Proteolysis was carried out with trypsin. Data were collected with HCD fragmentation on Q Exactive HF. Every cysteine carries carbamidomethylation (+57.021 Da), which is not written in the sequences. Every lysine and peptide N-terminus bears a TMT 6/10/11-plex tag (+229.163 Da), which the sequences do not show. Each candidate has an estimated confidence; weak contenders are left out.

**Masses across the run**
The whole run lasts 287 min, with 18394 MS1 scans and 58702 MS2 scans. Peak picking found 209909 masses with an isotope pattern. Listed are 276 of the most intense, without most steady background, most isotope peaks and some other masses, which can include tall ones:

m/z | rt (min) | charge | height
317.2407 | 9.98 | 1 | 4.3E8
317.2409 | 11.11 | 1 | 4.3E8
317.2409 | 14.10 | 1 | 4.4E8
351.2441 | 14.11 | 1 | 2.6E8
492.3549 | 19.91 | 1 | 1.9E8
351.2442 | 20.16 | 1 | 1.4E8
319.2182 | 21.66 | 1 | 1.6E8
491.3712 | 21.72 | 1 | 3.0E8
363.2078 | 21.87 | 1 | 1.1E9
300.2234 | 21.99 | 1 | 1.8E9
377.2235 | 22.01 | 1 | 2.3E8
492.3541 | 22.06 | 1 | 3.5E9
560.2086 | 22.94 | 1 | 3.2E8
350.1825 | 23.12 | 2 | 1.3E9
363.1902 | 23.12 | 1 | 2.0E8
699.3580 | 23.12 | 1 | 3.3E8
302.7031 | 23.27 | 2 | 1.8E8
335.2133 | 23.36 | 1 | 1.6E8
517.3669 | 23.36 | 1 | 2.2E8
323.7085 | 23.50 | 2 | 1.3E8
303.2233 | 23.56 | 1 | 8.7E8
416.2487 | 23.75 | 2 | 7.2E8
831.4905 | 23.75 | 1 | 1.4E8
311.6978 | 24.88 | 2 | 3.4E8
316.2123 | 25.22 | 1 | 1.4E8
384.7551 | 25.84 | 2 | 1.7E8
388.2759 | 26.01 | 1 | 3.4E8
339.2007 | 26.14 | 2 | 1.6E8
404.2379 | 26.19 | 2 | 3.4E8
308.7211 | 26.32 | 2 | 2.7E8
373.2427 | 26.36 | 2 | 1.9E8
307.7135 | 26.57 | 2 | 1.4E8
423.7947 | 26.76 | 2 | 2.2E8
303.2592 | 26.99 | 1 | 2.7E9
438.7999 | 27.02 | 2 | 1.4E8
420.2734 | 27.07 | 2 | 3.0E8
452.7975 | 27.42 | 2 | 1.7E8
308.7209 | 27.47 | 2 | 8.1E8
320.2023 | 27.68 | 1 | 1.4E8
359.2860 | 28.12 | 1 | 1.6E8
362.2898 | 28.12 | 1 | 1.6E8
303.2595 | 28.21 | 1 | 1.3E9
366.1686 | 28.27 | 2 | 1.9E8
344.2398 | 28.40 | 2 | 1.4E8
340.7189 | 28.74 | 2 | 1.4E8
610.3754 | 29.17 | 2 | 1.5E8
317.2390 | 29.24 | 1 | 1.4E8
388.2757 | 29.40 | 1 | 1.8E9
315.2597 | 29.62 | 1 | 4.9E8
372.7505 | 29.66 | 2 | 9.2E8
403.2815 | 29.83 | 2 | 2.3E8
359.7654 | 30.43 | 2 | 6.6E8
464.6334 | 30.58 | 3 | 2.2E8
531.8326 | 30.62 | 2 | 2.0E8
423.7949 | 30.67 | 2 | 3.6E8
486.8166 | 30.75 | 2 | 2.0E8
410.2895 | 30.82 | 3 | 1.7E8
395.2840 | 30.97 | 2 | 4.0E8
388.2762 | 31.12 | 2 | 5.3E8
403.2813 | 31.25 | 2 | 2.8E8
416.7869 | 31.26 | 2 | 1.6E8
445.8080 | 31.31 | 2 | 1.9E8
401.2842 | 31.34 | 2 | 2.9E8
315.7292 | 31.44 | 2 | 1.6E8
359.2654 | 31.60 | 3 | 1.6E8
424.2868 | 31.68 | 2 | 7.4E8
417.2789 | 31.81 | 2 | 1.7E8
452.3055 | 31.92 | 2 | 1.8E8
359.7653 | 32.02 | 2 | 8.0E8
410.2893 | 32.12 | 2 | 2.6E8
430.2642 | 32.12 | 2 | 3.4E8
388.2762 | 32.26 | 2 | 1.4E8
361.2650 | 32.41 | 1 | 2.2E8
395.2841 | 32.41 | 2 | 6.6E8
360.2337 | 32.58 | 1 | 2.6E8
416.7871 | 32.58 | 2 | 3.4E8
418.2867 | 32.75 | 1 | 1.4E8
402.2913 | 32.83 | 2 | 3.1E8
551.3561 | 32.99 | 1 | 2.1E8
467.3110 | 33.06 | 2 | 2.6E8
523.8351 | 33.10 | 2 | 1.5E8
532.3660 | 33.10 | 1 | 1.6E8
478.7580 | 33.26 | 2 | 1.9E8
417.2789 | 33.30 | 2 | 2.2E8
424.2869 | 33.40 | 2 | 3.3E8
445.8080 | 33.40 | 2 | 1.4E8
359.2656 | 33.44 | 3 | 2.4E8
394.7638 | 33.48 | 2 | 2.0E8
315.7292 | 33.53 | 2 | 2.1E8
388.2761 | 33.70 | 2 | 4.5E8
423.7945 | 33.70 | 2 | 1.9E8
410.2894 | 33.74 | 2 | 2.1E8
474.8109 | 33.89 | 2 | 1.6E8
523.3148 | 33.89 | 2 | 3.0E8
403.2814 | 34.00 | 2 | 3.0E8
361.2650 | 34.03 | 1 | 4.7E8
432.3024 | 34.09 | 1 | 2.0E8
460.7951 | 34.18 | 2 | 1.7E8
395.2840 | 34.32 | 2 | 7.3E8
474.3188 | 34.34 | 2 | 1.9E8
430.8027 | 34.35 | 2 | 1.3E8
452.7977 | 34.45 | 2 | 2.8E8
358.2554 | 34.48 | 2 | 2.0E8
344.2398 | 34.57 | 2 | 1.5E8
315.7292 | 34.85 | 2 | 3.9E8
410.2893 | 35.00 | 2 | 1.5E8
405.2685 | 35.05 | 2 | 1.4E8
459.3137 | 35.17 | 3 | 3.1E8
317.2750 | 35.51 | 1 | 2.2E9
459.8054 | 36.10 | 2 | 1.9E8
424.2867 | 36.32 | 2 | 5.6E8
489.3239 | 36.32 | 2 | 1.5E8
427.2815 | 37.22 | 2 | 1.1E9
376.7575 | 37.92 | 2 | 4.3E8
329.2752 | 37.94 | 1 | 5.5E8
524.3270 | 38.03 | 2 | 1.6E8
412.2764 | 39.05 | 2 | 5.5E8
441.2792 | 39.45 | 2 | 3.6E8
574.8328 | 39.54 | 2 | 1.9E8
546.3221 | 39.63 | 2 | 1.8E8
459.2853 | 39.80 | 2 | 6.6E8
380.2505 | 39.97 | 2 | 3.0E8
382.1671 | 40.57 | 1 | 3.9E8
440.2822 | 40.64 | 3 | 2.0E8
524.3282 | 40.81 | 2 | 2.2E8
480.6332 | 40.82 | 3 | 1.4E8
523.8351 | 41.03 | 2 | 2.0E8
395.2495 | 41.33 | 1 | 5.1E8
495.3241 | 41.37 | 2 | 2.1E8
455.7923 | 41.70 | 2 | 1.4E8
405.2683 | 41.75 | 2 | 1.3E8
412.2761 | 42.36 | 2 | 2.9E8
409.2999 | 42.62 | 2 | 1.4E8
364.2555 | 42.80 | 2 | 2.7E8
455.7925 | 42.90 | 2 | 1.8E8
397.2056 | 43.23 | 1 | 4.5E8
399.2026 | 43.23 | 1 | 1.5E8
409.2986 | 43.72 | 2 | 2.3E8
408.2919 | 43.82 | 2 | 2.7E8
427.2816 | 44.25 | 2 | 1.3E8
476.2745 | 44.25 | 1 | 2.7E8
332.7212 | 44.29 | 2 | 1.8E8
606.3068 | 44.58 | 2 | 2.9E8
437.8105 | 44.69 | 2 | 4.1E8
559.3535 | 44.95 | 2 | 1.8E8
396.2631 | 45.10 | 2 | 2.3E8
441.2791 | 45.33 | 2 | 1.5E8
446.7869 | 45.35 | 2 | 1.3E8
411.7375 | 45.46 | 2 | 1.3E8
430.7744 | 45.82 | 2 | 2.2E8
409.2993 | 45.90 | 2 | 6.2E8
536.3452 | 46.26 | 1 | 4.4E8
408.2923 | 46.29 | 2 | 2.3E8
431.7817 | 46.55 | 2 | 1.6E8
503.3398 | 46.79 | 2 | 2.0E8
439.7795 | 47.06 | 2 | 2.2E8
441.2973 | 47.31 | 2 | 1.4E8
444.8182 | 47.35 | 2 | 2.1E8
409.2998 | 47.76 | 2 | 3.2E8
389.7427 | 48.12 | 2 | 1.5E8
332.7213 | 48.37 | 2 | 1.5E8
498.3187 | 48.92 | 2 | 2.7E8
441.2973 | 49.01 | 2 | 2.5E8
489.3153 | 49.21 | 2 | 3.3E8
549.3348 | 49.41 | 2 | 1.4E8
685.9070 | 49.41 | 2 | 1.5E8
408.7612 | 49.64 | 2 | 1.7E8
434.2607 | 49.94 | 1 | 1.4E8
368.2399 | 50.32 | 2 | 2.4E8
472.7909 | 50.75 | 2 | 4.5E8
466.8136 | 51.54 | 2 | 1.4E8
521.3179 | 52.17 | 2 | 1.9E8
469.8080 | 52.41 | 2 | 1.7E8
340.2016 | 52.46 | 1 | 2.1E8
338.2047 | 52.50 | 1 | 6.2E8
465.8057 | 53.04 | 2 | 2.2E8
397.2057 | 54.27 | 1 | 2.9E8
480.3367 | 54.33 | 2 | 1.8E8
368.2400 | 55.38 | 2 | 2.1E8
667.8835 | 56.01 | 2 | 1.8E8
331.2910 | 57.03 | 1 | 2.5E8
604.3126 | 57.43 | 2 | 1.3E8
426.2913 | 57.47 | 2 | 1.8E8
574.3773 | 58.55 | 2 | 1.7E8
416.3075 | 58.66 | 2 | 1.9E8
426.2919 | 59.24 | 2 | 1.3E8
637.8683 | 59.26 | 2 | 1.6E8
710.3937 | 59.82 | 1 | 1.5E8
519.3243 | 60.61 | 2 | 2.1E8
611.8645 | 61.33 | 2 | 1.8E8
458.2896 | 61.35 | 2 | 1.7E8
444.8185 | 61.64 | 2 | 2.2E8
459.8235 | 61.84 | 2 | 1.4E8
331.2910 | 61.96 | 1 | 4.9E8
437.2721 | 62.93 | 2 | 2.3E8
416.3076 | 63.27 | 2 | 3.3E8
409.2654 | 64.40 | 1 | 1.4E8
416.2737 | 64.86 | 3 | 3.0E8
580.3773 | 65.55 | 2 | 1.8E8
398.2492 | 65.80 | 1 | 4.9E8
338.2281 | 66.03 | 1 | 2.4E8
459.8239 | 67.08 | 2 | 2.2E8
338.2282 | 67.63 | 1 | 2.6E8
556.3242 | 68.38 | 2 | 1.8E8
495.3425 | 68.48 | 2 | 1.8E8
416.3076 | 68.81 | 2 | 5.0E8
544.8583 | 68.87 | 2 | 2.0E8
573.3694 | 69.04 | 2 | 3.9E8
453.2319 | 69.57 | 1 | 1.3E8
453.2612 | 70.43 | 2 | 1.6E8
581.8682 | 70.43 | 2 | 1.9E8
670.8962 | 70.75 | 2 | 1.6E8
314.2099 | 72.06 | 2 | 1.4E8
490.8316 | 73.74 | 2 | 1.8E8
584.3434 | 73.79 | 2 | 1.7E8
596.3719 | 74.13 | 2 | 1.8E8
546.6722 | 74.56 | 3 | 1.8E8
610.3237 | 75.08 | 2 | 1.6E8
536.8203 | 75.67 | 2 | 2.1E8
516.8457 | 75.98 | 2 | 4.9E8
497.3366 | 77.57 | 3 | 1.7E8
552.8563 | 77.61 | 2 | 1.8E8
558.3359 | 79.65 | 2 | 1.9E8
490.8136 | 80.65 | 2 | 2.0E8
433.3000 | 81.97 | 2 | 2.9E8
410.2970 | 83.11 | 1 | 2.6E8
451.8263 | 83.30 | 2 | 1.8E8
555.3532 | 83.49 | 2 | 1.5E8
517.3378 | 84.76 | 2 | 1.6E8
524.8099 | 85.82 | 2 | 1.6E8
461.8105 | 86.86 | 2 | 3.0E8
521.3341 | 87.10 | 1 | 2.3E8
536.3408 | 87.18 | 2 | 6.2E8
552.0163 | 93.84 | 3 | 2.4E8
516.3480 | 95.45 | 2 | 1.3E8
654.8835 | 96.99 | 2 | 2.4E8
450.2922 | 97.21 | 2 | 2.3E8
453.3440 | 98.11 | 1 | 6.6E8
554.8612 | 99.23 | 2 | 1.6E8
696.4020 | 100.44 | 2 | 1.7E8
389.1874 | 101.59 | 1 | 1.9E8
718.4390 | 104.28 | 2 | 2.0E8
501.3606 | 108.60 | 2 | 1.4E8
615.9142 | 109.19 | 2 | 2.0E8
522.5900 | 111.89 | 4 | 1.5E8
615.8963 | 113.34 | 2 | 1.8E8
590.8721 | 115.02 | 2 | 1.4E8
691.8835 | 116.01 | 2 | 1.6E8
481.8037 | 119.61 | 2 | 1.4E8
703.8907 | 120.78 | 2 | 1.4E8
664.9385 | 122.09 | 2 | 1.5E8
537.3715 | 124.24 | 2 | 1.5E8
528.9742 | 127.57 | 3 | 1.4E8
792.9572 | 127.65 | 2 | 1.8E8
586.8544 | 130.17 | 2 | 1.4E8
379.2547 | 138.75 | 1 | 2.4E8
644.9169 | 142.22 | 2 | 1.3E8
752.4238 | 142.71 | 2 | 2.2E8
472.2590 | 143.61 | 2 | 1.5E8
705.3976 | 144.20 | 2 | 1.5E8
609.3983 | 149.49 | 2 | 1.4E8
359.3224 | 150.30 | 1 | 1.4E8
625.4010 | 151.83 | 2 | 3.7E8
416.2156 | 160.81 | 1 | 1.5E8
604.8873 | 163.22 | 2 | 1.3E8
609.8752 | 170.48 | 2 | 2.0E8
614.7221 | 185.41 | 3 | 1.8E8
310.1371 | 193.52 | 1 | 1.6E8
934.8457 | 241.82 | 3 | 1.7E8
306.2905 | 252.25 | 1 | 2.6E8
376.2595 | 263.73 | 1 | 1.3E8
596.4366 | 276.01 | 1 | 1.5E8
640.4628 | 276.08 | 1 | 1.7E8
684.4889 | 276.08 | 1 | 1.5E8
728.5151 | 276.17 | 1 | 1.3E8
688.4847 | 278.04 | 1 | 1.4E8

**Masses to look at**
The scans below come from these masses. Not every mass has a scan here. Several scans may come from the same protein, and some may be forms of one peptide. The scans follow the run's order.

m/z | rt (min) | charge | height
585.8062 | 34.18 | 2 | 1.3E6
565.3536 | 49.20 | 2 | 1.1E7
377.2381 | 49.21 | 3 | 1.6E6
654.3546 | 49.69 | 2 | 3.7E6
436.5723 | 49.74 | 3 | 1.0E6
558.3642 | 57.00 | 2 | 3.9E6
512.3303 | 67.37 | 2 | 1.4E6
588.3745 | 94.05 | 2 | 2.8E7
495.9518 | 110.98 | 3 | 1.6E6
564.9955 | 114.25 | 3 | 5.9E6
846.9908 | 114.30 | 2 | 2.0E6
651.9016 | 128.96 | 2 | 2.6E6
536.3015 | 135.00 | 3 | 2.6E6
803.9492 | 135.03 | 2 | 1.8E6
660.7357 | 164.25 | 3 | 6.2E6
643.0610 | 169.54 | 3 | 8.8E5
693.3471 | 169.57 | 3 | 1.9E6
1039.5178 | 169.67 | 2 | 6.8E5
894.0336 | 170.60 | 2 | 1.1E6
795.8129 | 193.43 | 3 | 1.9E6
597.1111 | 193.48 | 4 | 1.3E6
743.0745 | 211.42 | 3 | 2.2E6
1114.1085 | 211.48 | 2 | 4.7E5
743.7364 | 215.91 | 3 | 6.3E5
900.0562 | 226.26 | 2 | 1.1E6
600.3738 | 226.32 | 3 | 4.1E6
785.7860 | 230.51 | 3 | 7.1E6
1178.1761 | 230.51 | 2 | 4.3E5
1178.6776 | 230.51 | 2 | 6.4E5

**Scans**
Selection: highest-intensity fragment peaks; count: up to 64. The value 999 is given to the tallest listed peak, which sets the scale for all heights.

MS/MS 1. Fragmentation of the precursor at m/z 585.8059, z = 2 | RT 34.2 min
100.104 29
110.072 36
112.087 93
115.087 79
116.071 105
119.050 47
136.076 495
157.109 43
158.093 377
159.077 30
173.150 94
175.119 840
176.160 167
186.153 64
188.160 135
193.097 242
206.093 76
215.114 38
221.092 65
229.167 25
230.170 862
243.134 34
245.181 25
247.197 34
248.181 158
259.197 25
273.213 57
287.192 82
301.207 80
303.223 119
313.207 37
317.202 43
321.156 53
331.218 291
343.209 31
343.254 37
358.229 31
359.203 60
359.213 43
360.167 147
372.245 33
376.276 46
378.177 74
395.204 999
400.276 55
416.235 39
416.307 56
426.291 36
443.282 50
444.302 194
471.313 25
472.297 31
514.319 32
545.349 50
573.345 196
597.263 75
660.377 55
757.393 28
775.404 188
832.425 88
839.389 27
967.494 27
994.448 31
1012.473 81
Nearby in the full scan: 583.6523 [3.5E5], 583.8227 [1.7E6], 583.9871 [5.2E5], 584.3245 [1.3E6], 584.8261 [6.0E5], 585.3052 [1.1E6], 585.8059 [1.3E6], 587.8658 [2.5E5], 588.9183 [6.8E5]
Peak assignments: [(395.204, "y3"), (230.170, "cleaved tag"), (175.119, "y1"), (136.076, "imm(Y)"), (158.093, "y1-NH3"), (331.218, "b1"), (193.097, "int. GY-CO"), (573.345, "b3"), (444.302, "b2"), (775.404, "b5"), (303.223, "a1"), (112.087, "imm(R-NH3)"), (832.425, "b6"), (597.263, "y5"), (378.177, "y3-NH3"), (221.092, "int. GY"), (416.307, "a2"), (660.377, "b4"), (321.156, "y2-NH3"), (545.349, "a3"), (157.109, "y1-H2O"), (426.291, "b2-H2O"), (243.134, "int. LE"), (757.393, "b5-H2O"), (839.389, "y7")]
Peptide call: TLESDGYR isolated at M+1
How sure: 0.99

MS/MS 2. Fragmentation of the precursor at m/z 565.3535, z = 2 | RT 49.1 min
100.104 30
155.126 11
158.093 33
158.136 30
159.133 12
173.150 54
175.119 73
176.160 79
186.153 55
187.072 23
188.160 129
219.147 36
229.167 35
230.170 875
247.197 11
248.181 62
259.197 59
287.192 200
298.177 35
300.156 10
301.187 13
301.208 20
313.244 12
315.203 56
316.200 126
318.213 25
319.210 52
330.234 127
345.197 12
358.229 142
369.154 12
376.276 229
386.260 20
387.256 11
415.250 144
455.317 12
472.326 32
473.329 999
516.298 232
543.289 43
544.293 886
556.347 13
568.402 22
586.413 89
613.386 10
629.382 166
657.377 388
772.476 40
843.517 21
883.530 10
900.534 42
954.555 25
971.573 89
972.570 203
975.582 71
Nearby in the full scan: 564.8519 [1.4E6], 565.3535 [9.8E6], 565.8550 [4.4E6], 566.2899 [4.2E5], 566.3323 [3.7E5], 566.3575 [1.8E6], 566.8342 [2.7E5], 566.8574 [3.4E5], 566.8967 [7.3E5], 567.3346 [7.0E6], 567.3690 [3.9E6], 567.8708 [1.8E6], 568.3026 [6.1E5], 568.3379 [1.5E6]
Peak assignments: [(473.329, "y2"), (544.293, "b4"), (230.170, "cleaved tag"), (657.377, "b5"), (516.298, "a4"), (376.276, "y1"), (287.192, "b1"), (629.382, "a5"), (415.250, "b3"), (358.229, "b2"), (330.234, "a2"), (586.413, "y3"), (259.197, "a1"), (772.476, "y5"), (187.072, "int. GE"), (568.402, "y3-H2O"), (843.517, "y6"), (556.347, "prec-H2O++"), (455.317, "y2-H2O"), (387.256, "a3"), (300.156, "int. GEL")]
Peptide call: GAGELPK
How sure: 0.95
Other possibilities: GAGEIPK, probability 0.05
The I/L forms fit the peaks equally well.

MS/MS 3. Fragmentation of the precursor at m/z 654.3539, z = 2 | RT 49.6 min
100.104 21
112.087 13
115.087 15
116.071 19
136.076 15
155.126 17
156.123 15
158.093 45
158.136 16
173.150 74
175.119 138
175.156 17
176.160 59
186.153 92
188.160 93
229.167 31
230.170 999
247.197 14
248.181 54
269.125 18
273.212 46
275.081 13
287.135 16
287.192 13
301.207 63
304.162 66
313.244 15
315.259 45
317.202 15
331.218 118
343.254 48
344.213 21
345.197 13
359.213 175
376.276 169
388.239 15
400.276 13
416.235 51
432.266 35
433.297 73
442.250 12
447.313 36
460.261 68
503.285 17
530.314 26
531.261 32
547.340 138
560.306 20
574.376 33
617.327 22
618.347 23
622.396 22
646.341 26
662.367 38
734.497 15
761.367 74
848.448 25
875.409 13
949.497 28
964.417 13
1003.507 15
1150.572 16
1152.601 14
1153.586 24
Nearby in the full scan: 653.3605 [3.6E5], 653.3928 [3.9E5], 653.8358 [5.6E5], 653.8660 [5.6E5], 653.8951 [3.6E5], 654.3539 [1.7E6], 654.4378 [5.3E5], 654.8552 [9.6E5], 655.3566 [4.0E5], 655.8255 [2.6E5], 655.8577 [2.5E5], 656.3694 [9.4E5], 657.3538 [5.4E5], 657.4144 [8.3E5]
Peak assignments: [(230.170, "cleaved tag"), (359.213, "b1"), (376.276, "y1"), (547.340, "y3"), (331.218, "a1"), (761.367, "b4"), (433.297, "y2"), (460.261, "b2"), (662.367, "y4"), (432.266, "a2"), (949.497, "y6"), (530.314, "y3-NH3"), (646.341, "b3"), (848.448, "y5"), (618.347, "a3"), (875.409, "b5"), (442.250, "b2-H2O")]
Peptide call: ETWDNGK
How sure: 0.99

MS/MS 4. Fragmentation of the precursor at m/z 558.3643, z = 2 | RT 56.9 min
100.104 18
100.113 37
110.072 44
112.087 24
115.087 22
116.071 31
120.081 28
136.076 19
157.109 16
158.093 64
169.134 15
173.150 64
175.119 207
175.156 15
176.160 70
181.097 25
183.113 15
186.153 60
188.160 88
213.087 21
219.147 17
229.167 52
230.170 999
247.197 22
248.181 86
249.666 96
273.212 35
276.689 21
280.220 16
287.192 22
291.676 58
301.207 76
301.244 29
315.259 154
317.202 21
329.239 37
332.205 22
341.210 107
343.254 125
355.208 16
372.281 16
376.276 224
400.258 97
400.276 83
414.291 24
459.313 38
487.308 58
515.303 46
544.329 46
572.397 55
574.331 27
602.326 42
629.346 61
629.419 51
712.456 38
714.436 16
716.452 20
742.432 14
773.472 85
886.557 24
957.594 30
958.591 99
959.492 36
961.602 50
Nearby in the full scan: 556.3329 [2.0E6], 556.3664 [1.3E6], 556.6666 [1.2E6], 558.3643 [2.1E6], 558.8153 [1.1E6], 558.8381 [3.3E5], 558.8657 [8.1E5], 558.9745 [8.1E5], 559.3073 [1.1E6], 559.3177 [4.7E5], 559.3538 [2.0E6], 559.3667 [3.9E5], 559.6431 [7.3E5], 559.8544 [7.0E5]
Peak assignments: [(230.170, "cleaved tag"), (376.276, "y1"), (315.259, "a1"), (343.254, "b1"), (773.472, "y6"), (400.276, "b2"), (487.308, "b3"), (572.397, "y3"), (629.419, "y4"), (544.329, "b4"), (459.313, "a3"), (716.452, "y5"), (372.281, "a2")]
Peptide call: IGSGPVK
How sure: 0.99

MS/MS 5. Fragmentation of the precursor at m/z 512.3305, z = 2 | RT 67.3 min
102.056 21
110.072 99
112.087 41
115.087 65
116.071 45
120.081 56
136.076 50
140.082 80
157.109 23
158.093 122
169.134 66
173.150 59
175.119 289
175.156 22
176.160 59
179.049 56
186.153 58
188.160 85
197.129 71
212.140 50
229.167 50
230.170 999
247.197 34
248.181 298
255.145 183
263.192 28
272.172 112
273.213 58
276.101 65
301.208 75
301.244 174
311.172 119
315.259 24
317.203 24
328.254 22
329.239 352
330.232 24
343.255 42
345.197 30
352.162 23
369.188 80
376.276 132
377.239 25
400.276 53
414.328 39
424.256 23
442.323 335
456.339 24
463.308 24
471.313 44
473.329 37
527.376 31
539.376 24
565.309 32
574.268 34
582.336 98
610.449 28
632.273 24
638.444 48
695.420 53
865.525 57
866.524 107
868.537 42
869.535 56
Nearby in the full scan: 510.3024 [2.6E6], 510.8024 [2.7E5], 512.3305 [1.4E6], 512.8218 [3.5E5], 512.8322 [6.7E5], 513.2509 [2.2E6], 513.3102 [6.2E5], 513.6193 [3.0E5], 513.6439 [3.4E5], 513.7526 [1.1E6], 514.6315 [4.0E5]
Peak assignments: [(230.170, "cleaved tag"), (329.239, "b1"), (442.323, "b2"), (175.119, "y1"), (255.145, "y2-NH3"), (301.244, "a1"), (158.093, "y1-NH3"), (311.172, "int. PVN"), (272.172, "y2"), (582.336, "y5"), (369.188, "y3-NH3"), (695.420, "y6"), (638.444, "b4"), (112.087, "imm(R-NH3)"), (414.328, "a2"), (565.309, "y5-NH3"), (610.449, "a4"), (539.376, "b3"), (424.256, "int. IPVN"), (157.109, "y1-H2O")]
Peptide call: VIPVNPR
How sure: 0.85

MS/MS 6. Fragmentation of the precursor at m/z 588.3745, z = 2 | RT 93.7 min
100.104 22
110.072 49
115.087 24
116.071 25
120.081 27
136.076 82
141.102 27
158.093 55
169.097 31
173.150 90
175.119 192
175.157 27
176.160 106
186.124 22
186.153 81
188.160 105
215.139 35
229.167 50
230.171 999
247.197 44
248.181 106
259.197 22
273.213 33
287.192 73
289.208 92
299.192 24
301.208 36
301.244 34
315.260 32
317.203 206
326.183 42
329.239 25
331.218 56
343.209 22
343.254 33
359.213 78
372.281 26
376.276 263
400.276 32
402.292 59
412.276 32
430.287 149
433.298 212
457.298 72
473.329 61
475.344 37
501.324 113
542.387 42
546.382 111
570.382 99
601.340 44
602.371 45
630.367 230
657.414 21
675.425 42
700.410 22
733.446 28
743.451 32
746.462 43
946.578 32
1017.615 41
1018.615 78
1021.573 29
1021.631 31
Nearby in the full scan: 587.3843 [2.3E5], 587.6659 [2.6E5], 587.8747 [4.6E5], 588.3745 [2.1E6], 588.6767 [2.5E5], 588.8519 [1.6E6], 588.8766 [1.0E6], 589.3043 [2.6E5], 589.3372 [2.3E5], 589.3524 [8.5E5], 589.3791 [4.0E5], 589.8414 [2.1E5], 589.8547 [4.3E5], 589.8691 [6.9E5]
Peak assignments: [(230.171, "cleaved tag"), (376.276, "y1"), (630.367, "b4"), (433.298, "y2"), (317.203, "b1"), (430.287, "b2"), (501.324, "b3"), (546.382, "y3"), (289.208, "a1"), (473.329, "a3"), (402.292, "a2"), (602.371, "a4"), (746.462, "y5"), (675.425, "y4"), (743.451, "b5"), (412.276, "b2-H2O"), (657.414, "y4-H2O")]
Peptide call: SLAEIGK
How sure: 0.65
Other possibilities: SIAELGK, probability 0.30
The I/L forms fit the peaks equally well.

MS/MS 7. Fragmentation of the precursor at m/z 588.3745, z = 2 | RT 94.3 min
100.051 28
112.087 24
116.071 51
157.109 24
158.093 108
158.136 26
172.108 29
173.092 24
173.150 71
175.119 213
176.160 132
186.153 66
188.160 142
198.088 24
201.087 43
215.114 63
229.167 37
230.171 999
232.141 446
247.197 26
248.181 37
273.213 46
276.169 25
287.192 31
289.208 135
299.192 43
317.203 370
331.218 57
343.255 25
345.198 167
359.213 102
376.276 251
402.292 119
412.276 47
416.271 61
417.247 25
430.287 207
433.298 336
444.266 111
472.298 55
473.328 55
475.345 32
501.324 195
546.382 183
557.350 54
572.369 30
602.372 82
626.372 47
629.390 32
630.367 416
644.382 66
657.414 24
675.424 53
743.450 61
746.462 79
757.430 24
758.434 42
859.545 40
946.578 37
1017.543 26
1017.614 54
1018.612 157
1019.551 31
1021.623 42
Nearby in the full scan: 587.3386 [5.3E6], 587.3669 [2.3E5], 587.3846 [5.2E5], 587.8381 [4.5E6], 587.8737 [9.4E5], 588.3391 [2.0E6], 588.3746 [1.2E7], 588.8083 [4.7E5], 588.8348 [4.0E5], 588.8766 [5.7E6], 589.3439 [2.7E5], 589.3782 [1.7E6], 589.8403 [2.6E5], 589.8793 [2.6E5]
Peak assignments: [(230.171, "cleaved tag"), (630.367, "b4"), (317.203, "b1"), (433.298, "y2"), (376.276, "y1"), (430.287, "b2"), (501.324, "b3"), (546.382, "y3"), (289.208, "a1"), (402.292, "a2"), (602.372, "a4"), (746.462, "y5"), (416.271, "y2-NH3"), (743.450, "b5"), (473.328, "a3"), (675.424, "y4"), (412.276, "b2-H2O"), (859.545, "y6"), (657.414, "y4-H2O")]
Peptide call: SLAEIGK
How sure: 0.65
Other possibilities: SIAELGK, probability 0.30
The I/L forms fit the peaks equally well.

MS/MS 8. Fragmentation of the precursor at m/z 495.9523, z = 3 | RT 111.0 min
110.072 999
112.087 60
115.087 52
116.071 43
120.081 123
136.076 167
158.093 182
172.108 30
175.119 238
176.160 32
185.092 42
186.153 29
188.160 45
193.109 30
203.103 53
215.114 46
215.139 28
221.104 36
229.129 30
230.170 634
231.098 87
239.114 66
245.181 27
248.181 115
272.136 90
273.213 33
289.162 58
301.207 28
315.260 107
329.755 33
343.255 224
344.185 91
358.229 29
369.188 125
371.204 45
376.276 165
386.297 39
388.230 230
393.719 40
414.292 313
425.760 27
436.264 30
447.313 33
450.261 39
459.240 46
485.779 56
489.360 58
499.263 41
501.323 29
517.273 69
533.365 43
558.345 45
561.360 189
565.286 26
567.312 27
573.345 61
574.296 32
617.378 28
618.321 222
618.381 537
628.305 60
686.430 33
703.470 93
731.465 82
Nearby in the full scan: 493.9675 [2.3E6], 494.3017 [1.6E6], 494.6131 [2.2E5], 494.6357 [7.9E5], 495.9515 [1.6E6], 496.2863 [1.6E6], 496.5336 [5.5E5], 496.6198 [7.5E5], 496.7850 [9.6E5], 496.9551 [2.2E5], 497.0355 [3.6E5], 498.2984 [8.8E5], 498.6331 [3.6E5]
Peak assignments: [(110.072, "imm(H)"), (230.170, "cleaved tag"), (618.381, "b4"), (414.292, "b2"), (175.119, "y1"), (388.230, "y4"), (343.255, "b1"), (618.321, "y6"), (561.360, "b3"), (158.093, "y1-NH3"), (369.188, "y7-H2O++"), (120.081, "imm(F)"), (315.260, "a1"), (703.470, "a5"), (272.136, "y3-NH3"), (231.098, "int. TE"), (731.465, "b5"), (517.273, "y5"), (239.114, "int. HT"), (112.087, "imm(R-NH3)"), (289.162, "y3"), (203.103, "int. TE-CO"), (215.114, "y2-NH3"), (371.204, "y4-NH3"), (533.365, "a3"), (499.263, "y5-H2O"), (386.297, "a2"), (221.104, "int. HT-H2O"), (425.760, "b6-H2O++")]
Peptide call: LAFGIHTEVGGR
How sure: 0.99

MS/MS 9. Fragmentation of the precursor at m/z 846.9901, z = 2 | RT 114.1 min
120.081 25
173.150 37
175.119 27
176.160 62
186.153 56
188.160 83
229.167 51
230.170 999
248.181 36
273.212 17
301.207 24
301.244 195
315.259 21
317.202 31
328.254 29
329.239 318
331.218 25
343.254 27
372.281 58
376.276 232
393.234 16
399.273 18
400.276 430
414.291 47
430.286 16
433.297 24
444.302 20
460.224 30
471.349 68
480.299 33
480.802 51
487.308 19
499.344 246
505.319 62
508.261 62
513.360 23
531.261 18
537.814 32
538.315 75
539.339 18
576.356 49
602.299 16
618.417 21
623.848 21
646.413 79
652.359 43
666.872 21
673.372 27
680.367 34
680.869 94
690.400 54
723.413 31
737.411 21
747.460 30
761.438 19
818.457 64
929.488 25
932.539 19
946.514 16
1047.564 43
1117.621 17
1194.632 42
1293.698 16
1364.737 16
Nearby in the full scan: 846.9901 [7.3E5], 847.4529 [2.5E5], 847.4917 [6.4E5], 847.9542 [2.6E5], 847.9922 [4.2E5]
Peak assignments: [(230.170, "cleaved tag"), (400.276, "b2"), (329.239, "b1"), (499.344, "b3"), (376.276, "y1"), (301.244, "a1"), (646.413, "b4"), (471.349, "a3"), (818.457, "y6"), (505.319, "y2"), (372.281, "a2"), (690.400, "y4"), (576.356, "y3"), (1047.564, "y8"), (1194.632, "y9"), (747.460, "b5"), (673.372, "y4-NH3"), (929.488, "y7-NH3"), (120.081, "imm(F)"), (618.417, "a4"), (932.539, "b7"), (761.438, "y5"), (487.308, "y2-H2O"), (1117.621, "b9"), (946.514, "y7"), (1364.737, "y11"), (1293.698, "y10")]
Peptide call: VAVFTQGANAEK
How sure: 0.99

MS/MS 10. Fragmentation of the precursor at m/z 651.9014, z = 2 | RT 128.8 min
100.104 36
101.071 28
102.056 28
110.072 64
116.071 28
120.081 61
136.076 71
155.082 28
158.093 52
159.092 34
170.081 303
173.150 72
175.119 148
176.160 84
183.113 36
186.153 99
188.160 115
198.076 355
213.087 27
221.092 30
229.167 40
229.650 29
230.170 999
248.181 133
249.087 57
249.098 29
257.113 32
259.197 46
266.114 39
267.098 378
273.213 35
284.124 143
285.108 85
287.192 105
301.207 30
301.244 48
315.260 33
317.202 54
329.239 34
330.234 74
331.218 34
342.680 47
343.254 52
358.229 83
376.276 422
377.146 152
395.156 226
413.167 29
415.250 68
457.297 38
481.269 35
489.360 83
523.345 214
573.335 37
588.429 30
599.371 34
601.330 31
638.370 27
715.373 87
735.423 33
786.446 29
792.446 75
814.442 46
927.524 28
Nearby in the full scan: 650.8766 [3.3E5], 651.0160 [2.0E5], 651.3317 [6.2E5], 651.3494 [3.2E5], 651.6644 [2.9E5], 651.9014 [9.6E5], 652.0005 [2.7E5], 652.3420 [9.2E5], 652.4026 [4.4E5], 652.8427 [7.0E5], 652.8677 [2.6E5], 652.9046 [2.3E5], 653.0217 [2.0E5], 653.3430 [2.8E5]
Peak assignments: [(230.170, "cleaved tag"), (376.276, "y1"), (287.192, "b1"), (715.373, "b5"), (489.360, "y2"), (358.229, "b2"), (330.234, "a2"), (415.250, "b3"), (814.442, "b6"), (259.197, "a1"), (573.335, "a4"), (159.092, "imm(W)"), (601.330, "b4"), (588.429, "y3"), (786.446, "a6"), (927.524, "b7")]
Peptide call: GAGWNVIK
How sure: 0.99

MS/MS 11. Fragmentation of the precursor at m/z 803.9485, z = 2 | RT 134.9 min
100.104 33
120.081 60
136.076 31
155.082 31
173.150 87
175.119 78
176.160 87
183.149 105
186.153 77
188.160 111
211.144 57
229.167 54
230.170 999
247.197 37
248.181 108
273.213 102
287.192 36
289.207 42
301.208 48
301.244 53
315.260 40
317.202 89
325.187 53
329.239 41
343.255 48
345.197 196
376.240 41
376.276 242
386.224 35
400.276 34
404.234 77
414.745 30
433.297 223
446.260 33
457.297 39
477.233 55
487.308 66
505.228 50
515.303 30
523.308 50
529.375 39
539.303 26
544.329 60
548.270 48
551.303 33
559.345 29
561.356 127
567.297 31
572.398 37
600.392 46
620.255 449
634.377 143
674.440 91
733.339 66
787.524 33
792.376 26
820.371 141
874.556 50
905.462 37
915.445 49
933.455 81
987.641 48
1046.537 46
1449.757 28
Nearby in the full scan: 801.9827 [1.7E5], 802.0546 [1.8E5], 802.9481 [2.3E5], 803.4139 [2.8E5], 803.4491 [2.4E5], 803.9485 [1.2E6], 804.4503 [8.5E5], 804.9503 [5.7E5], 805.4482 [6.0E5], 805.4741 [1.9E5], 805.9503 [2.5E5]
Peak assignments: [(230.170, "cleaved tag"), (620.255, "b3"), (376.276, "y1"), (433.297, "y2"), (345.197, "b1"), (820.371, "b5"), (561.356, "y3"), (674.440, "y4"), (317.202, "a1"), (933.455, "b6"), (733.339, "b4"), (544.329, "y3-NH3"), (477.233, "a2"), (874.556, "y6"), (505.228, "b2"), (915.445, "b6-H2O"), (987.641, "y7"), (1046.537, "b7"), (905.462, "a6"), (787.524, "y5"), (792.376, "a5")]
Peptide call: DCDLSIIQGK
How sure: 0.99

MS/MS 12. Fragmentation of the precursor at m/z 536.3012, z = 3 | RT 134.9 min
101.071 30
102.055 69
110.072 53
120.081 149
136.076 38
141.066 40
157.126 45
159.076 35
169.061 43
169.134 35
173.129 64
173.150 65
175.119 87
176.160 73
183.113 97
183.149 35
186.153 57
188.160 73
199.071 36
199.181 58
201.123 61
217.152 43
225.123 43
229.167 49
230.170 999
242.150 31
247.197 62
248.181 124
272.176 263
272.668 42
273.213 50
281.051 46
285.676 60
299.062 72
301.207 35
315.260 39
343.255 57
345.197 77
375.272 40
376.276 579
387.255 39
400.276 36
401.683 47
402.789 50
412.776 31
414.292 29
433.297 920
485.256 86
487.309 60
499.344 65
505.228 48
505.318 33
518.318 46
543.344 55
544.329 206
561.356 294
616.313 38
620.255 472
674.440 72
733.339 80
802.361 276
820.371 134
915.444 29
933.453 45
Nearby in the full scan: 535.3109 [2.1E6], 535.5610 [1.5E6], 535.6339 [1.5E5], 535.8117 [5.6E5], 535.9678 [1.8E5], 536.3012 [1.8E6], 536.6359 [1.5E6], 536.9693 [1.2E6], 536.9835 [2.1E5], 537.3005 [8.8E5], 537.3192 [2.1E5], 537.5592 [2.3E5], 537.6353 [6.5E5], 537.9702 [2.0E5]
Same neutral mass as scan 11, at another charge and at about the same time. The peaks in common include scan 11's b3, b4, b5, b6, y1, y2, y3 and y4.
Peak assignments: [(230.170, "cleaved tag"), (433.297, "y2"), (376.276, "y1"), (620.255, "b3"), (561.356, "y3"), (802.361, "b5-H2O"), (544.329, "y3-NH3"), (820.371, "b5"), (183.113, "int. LS-H2O"), (733.339, "b4"), (345.197, "b1"), (674.440, "y4"), (173.129, "int. LS-CO"), (201.123, "int. LS"), (543.344, "y3-H2O"), (505.228, "b2"), (933.453, "b6"), (217.152, "y2++"), (272.668, "y3-NH3++"), (242.150, "int. IQ"), (101.071, "imm(Q)"), (915.444, "b6-H2O")]
Peptide call: DCDLSIIQGK
How sure: 0.99

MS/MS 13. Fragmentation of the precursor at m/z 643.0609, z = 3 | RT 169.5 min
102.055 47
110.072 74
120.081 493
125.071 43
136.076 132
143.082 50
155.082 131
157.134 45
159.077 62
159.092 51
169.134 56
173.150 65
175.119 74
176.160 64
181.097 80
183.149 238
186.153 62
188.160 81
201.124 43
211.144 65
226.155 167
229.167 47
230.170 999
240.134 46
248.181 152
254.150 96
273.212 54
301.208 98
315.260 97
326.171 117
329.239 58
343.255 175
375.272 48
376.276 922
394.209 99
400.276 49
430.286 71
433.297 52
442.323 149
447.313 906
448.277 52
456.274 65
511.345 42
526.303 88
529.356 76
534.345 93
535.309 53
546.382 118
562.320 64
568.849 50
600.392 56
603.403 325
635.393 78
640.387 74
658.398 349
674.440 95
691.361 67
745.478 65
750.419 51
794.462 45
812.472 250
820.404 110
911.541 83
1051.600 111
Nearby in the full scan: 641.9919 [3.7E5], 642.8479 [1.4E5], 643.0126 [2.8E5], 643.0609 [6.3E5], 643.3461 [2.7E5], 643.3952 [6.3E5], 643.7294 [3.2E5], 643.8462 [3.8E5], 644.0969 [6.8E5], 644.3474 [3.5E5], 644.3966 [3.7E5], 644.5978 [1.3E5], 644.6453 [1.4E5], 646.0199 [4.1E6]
Peak assignments: [(230.170, "cleaved tag"), (376.276, "y1"), (447.313, "y2"), (658.398, "b4"), (603.403, "y4"), (812.472, "b6"), (343.255, "b1"), (442.323, "b2"), (155.082, "int. PG"), (546.382, "y3"), (1051.600, "b9-H2O"), (315.260, "a1"), (254.150, "int. PGV"), (674.440, "y5"), (911.541, "b7"), (635.393, "y12++"), (529.356, "b3"), (640.387, "b4-H2O"), (430.286, "y2-NH3"), (745.478, "y6"), (159.077, "int. GT"), (143.082, "int. AA"), (102.055, "imm(E)"), (794.462, "b6-H2O"), (511.345, "b3-H2O")]
Peptide call: LVSEPGVGTIAAGVAK
How sure: 0.99

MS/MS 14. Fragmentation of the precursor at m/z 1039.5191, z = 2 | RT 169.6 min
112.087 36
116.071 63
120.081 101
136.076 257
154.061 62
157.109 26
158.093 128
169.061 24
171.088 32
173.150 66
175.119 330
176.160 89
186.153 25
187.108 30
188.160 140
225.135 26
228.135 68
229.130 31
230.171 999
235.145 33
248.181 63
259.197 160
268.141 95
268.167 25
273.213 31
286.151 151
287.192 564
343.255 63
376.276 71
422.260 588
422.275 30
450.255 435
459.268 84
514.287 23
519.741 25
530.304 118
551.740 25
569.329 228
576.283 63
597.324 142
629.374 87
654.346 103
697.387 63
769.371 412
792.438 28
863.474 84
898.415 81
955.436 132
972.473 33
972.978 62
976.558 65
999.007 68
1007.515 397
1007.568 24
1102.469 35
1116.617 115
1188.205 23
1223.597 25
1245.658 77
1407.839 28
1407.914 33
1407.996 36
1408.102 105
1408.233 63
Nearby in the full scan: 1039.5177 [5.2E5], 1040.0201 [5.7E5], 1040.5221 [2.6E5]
Peak assignments: [(230.171, "cleaved tag"), (422.260, "a2"), (287.192, "b1"), (450.255, "b2"), (769.371, "b5"), (1007.515, "prec-CH4SO++"), (175.119, "y1"), (136.076, "imm(Y)"), (569.329, "a3"), (259.197, "a1"), (286.151, "y2-NH3"), (597.324, "b3"), (955.436, "b7"), (158.093, "y1-NH3"), (530.304, "y5"), (1116.617, "y11-CH4SO"), (654.346, "b4"), (120.081, "imm(F)"), (629.374, "y6"), (459.268, "y4"), (863.474, "y8"), (898.415, "b6"), (1245.658, "y12-CH4SO"), (228.135, "int. VQ"), (976.558, "y9"), (112.087, "imm(R-NH3)"), (1102.469, "b8"), (792.438, "y7"), (157.109, "y1-H2O")]
Peptide call: GYFGDEGM(+15.99)LAYVAGVQR
How sure: 0.99

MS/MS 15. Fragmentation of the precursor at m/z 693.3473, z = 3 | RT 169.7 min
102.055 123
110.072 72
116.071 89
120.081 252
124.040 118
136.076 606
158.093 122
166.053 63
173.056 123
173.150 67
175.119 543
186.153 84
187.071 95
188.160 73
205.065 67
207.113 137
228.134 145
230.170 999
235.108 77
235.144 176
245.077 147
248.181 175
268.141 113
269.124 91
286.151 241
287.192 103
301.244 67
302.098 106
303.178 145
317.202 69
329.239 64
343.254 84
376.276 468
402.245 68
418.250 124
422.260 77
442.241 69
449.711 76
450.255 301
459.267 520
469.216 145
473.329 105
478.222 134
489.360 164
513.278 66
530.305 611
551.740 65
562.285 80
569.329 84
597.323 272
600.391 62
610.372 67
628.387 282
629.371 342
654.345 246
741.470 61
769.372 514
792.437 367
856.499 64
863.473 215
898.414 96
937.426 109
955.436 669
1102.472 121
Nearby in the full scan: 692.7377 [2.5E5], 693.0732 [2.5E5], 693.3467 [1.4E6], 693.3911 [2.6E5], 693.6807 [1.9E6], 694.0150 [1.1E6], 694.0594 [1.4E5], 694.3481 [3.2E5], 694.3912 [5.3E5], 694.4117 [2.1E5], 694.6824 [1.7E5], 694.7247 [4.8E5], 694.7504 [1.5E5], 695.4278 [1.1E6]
The same neutral mass as scan 14, at another charge and at about the same time. Recurring here: that scan's b7, b8, y1, y4, y5, y6, y7 and y8.
Peak assignments: [(230.170, "cleaved tag"), (955.436, "b7"), (530.305, "y5"), (136.076, "imm(Y)"), (175.119, "y1"), (459.267, "y4"), (769.372, "b5"), (792.437, "y7"), (629.371, "y6"), (450.255, "b2"), (597.323, "b3"), (120.081, "imm(F)"), (654.345, "b4"), (286.151, "y2-NH3"), (863.473, "y8"), (245.077, "int. DE"), (228.134, "int. VQ"), (303.178, "y2"), (207.113, "int. AY-CO"), (102.055, "imm(E)"), (173.056, "int. GD"), (158.093, "y1-NH3"), (1102.472, "b8"), (937.426, "b7-H2O"), (302.098, "int. GDE"), (287.192, "b1"), (898.414, "b6"), (187.071, "int. EG"), (569.329, "a3"), (235.108, "int. AY"), (422.260, "a2"), (442.241, "y4-NH3"), (402.245, "y3"), (205.065, "int. GM(+15.99)"), (513.278, "y5-NH3")]
Peptide call: GYFGDEGM(+15.99)LAYVAGVQR
How sure: 0.99

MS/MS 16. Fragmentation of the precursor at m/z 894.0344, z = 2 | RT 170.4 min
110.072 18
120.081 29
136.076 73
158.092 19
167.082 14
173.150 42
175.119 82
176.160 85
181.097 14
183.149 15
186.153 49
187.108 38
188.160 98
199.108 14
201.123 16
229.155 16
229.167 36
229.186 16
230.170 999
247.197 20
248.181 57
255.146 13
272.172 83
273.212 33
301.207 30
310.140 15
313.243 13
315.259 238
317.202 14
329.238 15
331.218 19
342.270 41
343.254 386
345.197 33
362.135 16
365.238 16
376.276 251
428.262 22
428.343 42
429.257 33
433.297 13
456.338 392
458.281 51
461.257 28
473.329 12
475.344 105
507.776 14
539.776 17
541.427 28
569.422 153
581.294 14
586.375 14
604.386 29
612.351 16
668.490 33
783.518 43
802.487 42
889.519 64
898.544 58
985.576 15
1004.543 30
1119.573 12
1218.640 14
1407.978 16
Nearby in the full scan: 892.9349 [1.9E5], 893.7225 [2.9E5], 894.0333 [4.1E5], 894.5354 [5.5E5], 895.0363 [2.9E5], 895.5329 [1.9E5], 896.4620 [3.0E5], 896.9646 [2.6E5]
Peak assignments: [(230.170, "cleaved tag"), (456.338, "b2"), (343.254, "b1"), (376.276, "y1"), (315.259, "a1"), (569.422, "b3"), (475.344, "y2"), (889.519, "y6"), (898.544, "b6"), (783.518, "b5"), (802.487, "y5"), (428.343, "a2"), (668.490, "b4"), (1004.543, "y7"), (604.386, "y3"), (541.427, "a3"), (985.576, "b7"), (586.375, "y3-H2O"), (1218.640, "y9"), (181.097, "int. PT-H2O"), (199.108, "int. PT"), (1119.573, "y8")]
Peptide call: ILIVDDSPTEVK
How sure: 0.99

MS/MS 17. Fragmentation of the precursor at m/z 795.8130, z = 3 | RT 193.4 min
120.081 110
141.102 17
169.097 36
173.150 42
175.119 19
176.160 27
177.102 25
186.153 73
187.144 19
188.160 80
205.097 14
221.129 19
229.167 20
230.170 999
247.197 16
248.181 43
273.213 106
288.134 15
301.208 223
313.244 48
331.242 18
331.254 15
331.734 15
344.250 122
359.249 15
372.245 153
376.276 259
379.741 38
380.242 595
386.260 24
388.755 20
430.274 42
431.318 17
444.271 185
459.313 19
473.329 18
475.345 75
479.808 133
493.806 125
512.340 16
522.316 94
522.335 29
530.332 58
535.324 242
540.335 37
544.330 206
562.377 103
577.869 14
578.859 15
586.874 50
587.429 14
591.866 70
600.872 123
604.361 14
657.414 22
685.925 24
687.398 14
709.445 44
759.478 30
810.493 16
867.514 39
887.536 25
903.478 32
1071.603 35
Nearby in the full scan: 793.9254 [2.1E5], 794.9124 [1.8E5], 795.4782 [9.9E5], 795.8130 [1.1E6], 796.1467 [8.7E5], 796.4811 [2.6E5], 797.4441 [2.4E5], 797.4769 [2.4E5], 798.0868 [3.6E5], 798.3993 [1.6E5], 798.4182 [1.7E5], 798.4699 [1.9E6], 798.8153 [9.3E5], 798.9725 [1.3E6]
Peak assignments: [(230.170, "cleaved tag"), (380.242, "b3++"), (376.276, "y1"), (535.324, "b6-H2O++"), (544.330, "b6++"), (444.271, "b4++"), (493.806, "b5++"), (600.872, "b7++"), (120.081, "imm(F)"), (562.377, "y3"), (475.345, "y2"), (591.866, "b7-H2O++"), (709.445, "y4"), (867.514, "y6"), (1071.603, "y8"), (759.478, "b3"), (177.102, "int. GF-CO"), (887.536, "b4"), (685.925, "b9++"), (657.414, "b8++"), (810.493, "y5"), (359.249, "y1-NH3"), (205.097, "int. GF"), (587.429, "b1")]
Peptide call: KGDQVTLIGFGTFSVK isolated at M+1
How sure: 0.99

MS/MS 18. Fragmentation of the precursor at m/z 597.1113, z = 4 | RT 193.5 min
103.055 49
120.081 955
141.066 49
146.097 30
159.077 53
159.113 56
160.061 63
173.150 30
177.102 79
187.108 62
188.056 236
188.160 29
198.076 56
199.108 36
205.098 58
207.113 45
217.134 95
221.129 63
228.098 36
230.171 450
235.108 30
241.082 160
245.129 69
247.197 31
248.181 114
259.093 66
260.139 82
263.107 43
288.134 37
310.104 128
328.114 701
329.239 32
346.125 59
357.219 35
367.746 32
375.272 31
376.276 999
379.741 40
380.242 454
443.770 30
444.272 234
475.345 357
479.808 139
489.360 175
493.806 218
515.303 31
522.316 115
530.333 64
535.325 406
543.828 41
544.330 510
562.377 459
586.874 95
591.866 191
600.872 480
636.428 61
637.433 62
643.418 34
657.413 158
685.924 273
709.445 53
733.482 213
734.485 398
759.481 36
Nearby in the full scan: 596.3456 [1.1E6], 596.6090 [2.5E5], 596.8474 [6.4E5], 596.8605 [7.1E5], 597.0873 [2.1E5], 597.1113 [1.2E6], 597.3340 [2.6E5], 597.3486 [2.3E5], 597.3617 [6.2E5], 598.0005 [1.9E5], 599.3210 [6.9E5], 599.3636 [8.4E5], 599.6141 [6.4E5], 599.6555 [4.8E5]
Peak assignments: [(376.276, "y1"), (120.081, "imm(F)"), (544.330, "b6++"), (600.872, "b7++"), (562.377, "y3"), (380.242, "b3++"), (230.171, "cleaved tag"), (535.325, "b6-H2O++"), (475.345, "y2"), (685.924, "b9++"), (444.272, "b4++"), (493.806, "b5++"), (591.866, "b7-H2O++"), (657.413, "b8++"), (177.102, "int. GF-CO"), (187.108, "int. SV"), (205.098, "int. GF"), (159.113, "int. SV-CO"), (159.077, "int. GT"), (709.445, "y4"), (141.066, "int. GT-H2O"), (207.113, "int. FS-CO"), (759.481, "b3"), (235.108, "int. FS")]
Peptide call: KGDQVTLIGFGTFSVK isolated at M+1
How sure: 0.99

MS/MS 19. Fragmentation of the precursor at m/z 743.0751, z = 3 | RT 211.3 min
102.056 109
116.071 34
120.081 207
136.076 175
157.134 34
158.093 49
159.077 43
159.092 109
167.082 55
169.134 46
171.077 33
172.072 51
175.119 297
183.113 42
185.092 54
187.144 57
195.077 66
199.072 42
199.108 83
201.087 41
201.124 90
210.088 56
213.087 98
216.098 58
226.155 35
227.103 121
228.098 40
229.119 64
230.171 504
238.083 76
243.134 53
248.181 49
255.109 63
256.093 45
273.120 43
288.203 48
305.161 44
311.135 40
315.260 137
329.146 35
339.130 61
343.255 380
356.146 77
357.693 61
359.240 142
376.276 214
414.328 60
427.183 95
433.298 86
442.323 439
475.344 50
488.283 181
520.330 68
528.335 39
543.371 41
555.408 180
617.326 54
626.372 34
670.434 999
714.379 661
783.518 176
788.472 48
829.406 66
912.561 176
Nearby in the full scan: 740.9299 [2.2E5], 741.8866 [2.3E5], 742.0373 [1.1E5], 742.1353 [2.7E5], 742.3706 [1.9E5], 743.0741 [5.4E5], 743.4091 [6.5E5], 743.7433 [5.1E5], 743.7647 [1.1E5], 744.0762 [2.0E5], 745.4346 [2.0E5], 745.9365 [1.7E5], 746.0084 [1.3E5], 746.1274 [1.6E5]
Peak assignments: [(670.434, "b4"), (714.379, "y6"), (230.171, "cleaved tag"), (442.323, "b2"), (343.255, "b1"), (175.119, "y1"), (488.283, "y4"), (555.408, "b3"), (912.561, "b6"), (783.518, "b5"), (359.240, "y3"), (315.260, "a1"), (227.103, "int. PE"), (102.056, "imm(E)"), (213.087, "int. DP"), (427.183, "int. PEEA"), (201.124, "int. ID-CO"), (199.108, "int. PE-CO"), (356.146, "int. PEE"), (829.406, "y7"), (229.119, "int. ID"), (255.109, "int. TNG-H2O"), (357.693, "y6++"), (414.328, "a2"), (216.098, "int. TN"), (185.092, "int. DP-CO"), (617.326, "y5"), (243.134, "int. LE"), (172.072, "int. NG"), (158.093, "y1-NH3"), (288.203, "y2"), (273.120, "int. TNG"), (159.077, "int. GT"), (201.087, "int. EA")]
Peptide call: LVIDLETNGTIDPEEAIR
How sure: 0.99

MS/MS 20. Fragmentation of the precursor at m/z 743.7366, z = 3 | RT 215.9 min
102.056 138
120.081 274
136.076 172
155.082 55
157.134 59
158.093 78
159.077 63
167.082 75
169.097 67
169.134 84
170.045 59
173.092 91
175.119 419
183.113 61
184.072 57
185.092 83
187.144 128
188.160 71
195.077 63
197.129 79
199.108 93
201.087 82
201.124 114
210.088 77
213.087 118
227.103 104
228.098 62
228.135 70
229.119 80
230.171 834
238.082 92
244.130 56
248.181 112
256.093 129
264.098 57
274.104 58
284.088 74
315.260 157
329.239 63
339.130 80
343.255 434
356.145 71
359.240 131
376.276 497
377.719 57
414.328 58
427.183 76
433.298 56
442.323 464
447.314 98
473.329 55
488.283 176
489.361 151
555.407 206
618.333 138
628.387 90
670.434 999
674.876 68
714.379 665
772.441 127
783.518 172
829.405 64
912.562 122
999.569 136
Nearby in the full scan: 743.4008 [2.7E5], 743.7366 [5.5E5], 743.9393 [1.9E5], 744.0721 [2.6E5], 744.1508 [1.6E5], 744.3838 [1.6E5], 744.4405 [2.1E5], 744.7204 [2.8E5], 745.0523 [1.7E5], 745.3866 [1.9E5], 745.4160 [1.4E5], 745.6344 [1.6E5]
Peak assignments: [(670.434, "b4"), (230.171, "cleaved tag"), (714.379, "y6"), (442.323, "b2"), (343.255, "b1"), (175.119, "y1"), (555.407, "b3"), (488.283, "y4"), (783.518, "b5"), (315.260, "a1"), (102.056, "imm(E)"), (359.240, "y3"), (256.093, "int. TN(+0.98)G-H2O"), (912.562, "b6"), (213.087, "int. DP"), (201.124, "int. ID-CO"), (227.103, "int. PE"), (199.108, "int. PE-CO"), (173.092, "int. EA-CO"), (185.092, "int. DP-CO"), (201.087, "int. EA"), (229.119, "int. ID"), (158.093, "y1-NH3"), (427.183, "int. PEEA"), (356.145, "int. PEE"), (829.405, "y7"), (159.077, "int. GT"), (414.328, "a2"), (274.104, "int. TN(+0.98)G")]
Peptide call: LVIDLETN(+0.98)GTIDPEEAIR isolated at M+1
How sure: 0.90

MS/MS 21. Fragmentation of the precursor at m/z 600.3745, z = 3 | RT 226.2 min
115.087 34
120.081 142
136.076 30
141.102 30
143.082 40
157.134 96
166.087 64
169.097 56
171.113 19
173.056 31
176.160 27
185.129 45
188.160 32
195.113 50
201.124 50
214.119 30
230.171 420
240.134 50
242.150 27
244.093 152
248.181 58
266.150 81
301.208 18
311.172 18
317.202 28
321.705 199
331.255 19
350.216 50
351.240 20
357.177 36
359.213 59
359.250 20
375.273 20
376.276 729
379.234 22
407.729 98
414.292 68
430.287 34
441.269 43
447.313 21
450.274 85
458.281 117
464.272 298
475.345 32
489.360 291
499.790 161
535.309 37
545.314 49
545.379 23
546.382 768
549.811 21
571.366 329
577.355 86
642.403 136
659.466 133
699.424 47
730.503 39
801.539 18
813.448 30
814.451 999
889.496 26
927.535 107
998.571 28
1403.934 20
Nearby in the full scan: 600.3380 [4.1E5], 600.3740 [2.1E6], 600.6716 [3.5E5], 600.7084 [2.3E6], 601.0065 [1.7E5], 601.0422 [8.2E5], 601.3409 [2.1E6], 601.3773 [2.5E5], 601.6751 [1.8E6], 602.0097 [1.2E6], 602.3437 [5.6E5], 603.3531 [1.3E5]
Peak assignments: [(814.451, "b6"), (546.382, "y3"), (376.276, "y1"), (230.171, "cleaved tag"), (571.366, "b3"), (489.360, "y2"), (244.093, "int. AGD"), (642.403, "b4"), (659.466, "y4"), (458.281, "b2"), (927.535, "b7"), (157.134, "int. LA-CO"), (359.213, "b1"), (699.424, "b5"), (185.129, "int. LA"), (143.082, "int. AA"), (730.503, "y5"), (357.177, "int. LAGD"), (430.287, "a2"), (115.087, "int. AA-CO"), (173.056, "int. GD"), (214.119, "int. AAA"), (998.571, "b8"), (242.150, "int. LAG"), (359.250, "y1-NH3"), (171.113, "int. IG"), (801.539, "y6")]
Peptide call: EVLAGDIAAAIGLK
How sure: 0.99

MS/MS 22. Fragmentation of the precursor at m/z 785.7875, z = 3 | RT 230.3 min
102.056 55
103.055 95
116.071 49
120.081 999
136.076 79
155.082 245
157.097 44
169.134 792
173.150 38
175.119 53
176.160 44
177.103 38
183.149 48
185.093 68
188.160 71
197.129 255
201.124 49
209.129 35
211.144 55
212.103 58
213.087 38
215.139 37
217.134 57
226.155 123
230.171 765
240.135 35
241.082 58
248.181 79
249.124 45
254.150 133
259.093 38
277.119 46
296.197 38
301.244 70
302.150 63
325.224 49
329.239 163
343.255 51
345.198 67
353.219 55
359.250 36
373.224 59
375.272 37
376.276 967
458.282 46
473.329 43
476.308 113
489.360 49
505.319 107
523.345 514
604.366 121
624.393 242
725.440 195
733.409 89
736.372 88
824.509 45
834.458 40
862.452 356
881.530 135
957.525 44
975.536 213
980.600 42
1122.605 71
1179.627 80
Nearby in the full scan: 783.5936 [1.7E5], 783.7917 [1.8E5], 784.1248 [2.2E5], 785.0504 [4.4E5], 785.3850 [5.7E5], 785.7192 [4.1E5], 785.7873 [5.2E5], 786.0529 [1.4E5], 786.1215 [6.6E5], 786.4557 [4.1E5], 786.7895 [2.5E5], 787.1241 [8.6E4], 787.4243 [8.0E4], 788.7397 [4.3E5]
Peak assignments: [(120.081, "imm(F)"), (376.276, "y1"), (169.134, "int. PV-CO"), (230.171, "cleaved tag"), (523.345, "y2"), (862.452, "b5"), (197.129, "int. PV"), (155.082, "int. GP"), (624.393, "y3"), (975.536, "b6"), (725.440, "y4"), (329.239, "b1"), (881.530, "y6"), (254.150, "int. GPV"), (604.366, "b3"), (476.308, "b2"), (733.409, "b4"), (1179.627, "b8"), (1122.605, "b7"), (301.244, "a1"), (302.150, "int. FGP"), (241.082, "int. EE-H2O"), (353.219, "int. GPVV"), (102.056, "imm(E)"), (201.124, "int. VT"), (249.124, "int. TF"), (824.509, "y5"), (957.525, "b6-H2O"), (157.097, "int. VG"), (980.600, "y7"), (834.458, "a5"), (259.093, "int. EE"), (296.197, "int. PVV"), (359.250, "y1-NH3")]
Peptide call: VFQEEIFGPVVGVTTFK
How sure: 0.99

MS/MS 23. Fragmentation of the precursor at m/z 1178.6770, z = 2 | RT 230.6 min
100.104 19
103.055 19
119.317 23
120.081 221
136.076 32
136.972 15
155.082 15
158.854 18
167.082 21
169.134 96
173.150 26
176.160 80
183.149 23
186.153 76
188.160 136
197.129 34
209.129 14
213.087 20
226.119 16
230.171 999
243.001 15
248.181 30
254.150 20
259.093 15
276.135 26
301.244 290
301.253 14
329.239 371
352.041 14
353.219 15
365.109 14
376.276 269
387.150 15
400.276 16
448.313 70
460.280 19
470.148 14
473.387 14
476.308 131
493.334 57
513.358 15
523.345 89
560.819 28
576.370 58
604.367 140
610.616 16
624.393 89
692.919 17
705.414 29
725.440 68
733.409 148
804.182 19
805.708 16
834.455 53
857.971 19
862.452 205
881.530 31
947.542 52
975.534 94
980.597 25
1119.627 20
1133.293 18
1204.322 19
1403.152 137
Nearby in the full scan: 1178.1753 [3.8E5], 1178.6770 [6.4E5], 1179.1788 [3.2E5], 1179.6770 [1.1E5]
Peak assignments: [(230.171, "cleaved tag"), (329.239, "b1"), (301.244, "a1"), (376.276, "y1"), (120.081, "imm(F)"), (862.452, "b5"), (733.409, "b4"), (604.367, "b3"), (476.308, "b2"), (169.134, "int. PV-CO"), (975.534, "b6"), (523.345, "y2"), (624.393, "y3"), (448.313, "a2"), (725.440, "y4"), (576.370, "a3"), (834.455, "a5"), (947.542, "a6"), (197.129, "int. PV"), (881.530, "y6"), (705.414, "a4"), (276.135, "int. FQ"), (980.597, "y7"), (254.150, "int. GPV"), (353.219, "int. GPVV"), (387.150, "int. QEE"), (155.082, "int. GP"), (259.093, "int. EE")]
Peptide call: VFQEEIFGPVVGVTTFK isolated at M+1
How sure: 0.99

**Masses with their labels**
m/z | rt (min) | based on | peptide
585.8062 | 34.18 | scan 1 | TLESDGYR isolated at M+1
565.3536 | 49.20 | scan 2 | GAGELPK
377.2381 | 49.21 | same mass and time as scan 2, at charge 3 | GAGELPK
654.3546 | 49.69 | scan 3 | ETWDNGK
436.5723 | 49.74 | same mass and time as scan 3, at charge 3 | ETWDNGK
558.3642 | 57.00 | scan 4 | IGSGPVK
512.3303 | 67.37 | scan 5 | VIPVNPR
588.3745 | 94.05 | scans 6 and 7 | SLAEIGK (I or L uncertain)
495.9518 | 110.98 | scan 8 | LAFGIHTEVGGR
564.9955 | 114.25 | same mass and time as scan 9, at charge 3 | VAVFTQGANAEK
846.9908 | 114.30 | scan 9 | VAVFTQGANAEK
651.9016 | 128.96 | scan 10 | GAGWNVIK
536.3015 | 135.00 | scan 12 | DCDLSIIQGK
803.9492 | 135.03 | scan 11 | DCDLSIIQGK
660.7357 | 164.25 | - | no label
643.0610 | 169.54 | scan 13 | LVSEPGVGTIAAGVAK
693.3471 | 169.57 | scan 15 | GYFGDEGM(+15.99)LAYVAGVQR
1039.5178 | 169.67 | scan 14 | GYFGDEGM(+15.99)LAYVAGVQR
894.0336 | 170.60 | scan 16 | ILIVDDSPTEVK
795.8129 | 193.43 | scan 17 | KGDQVTLIGFGTFSVK isolated at M+1
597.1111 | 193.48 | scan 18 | KGDQVTLIGFGTFSVK isolated at M+1
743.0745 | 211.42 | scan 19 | LVIDLETNGTIDPEEAIR
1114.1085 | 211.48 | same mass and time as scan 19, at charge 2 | LVIDLETNGTIDPEEAIR
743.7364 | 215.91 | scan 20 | LVIDLETN(+0.98)GTIDPEEAIR isolated at M+1
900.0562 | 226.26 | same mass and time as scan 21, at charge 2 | EVLAGDIAAAIGLK
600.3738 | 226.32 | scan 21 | EVLAGDIAAAIGLK
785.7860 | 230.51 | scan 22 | VFQEEIFGPVVGVTTFK
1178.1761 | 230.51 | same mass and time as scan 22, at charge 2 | VFQEEIFGPVVGVTTFK
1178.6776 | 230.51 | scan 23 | VFQEEIFGPVVGVTTFK isolated at M+1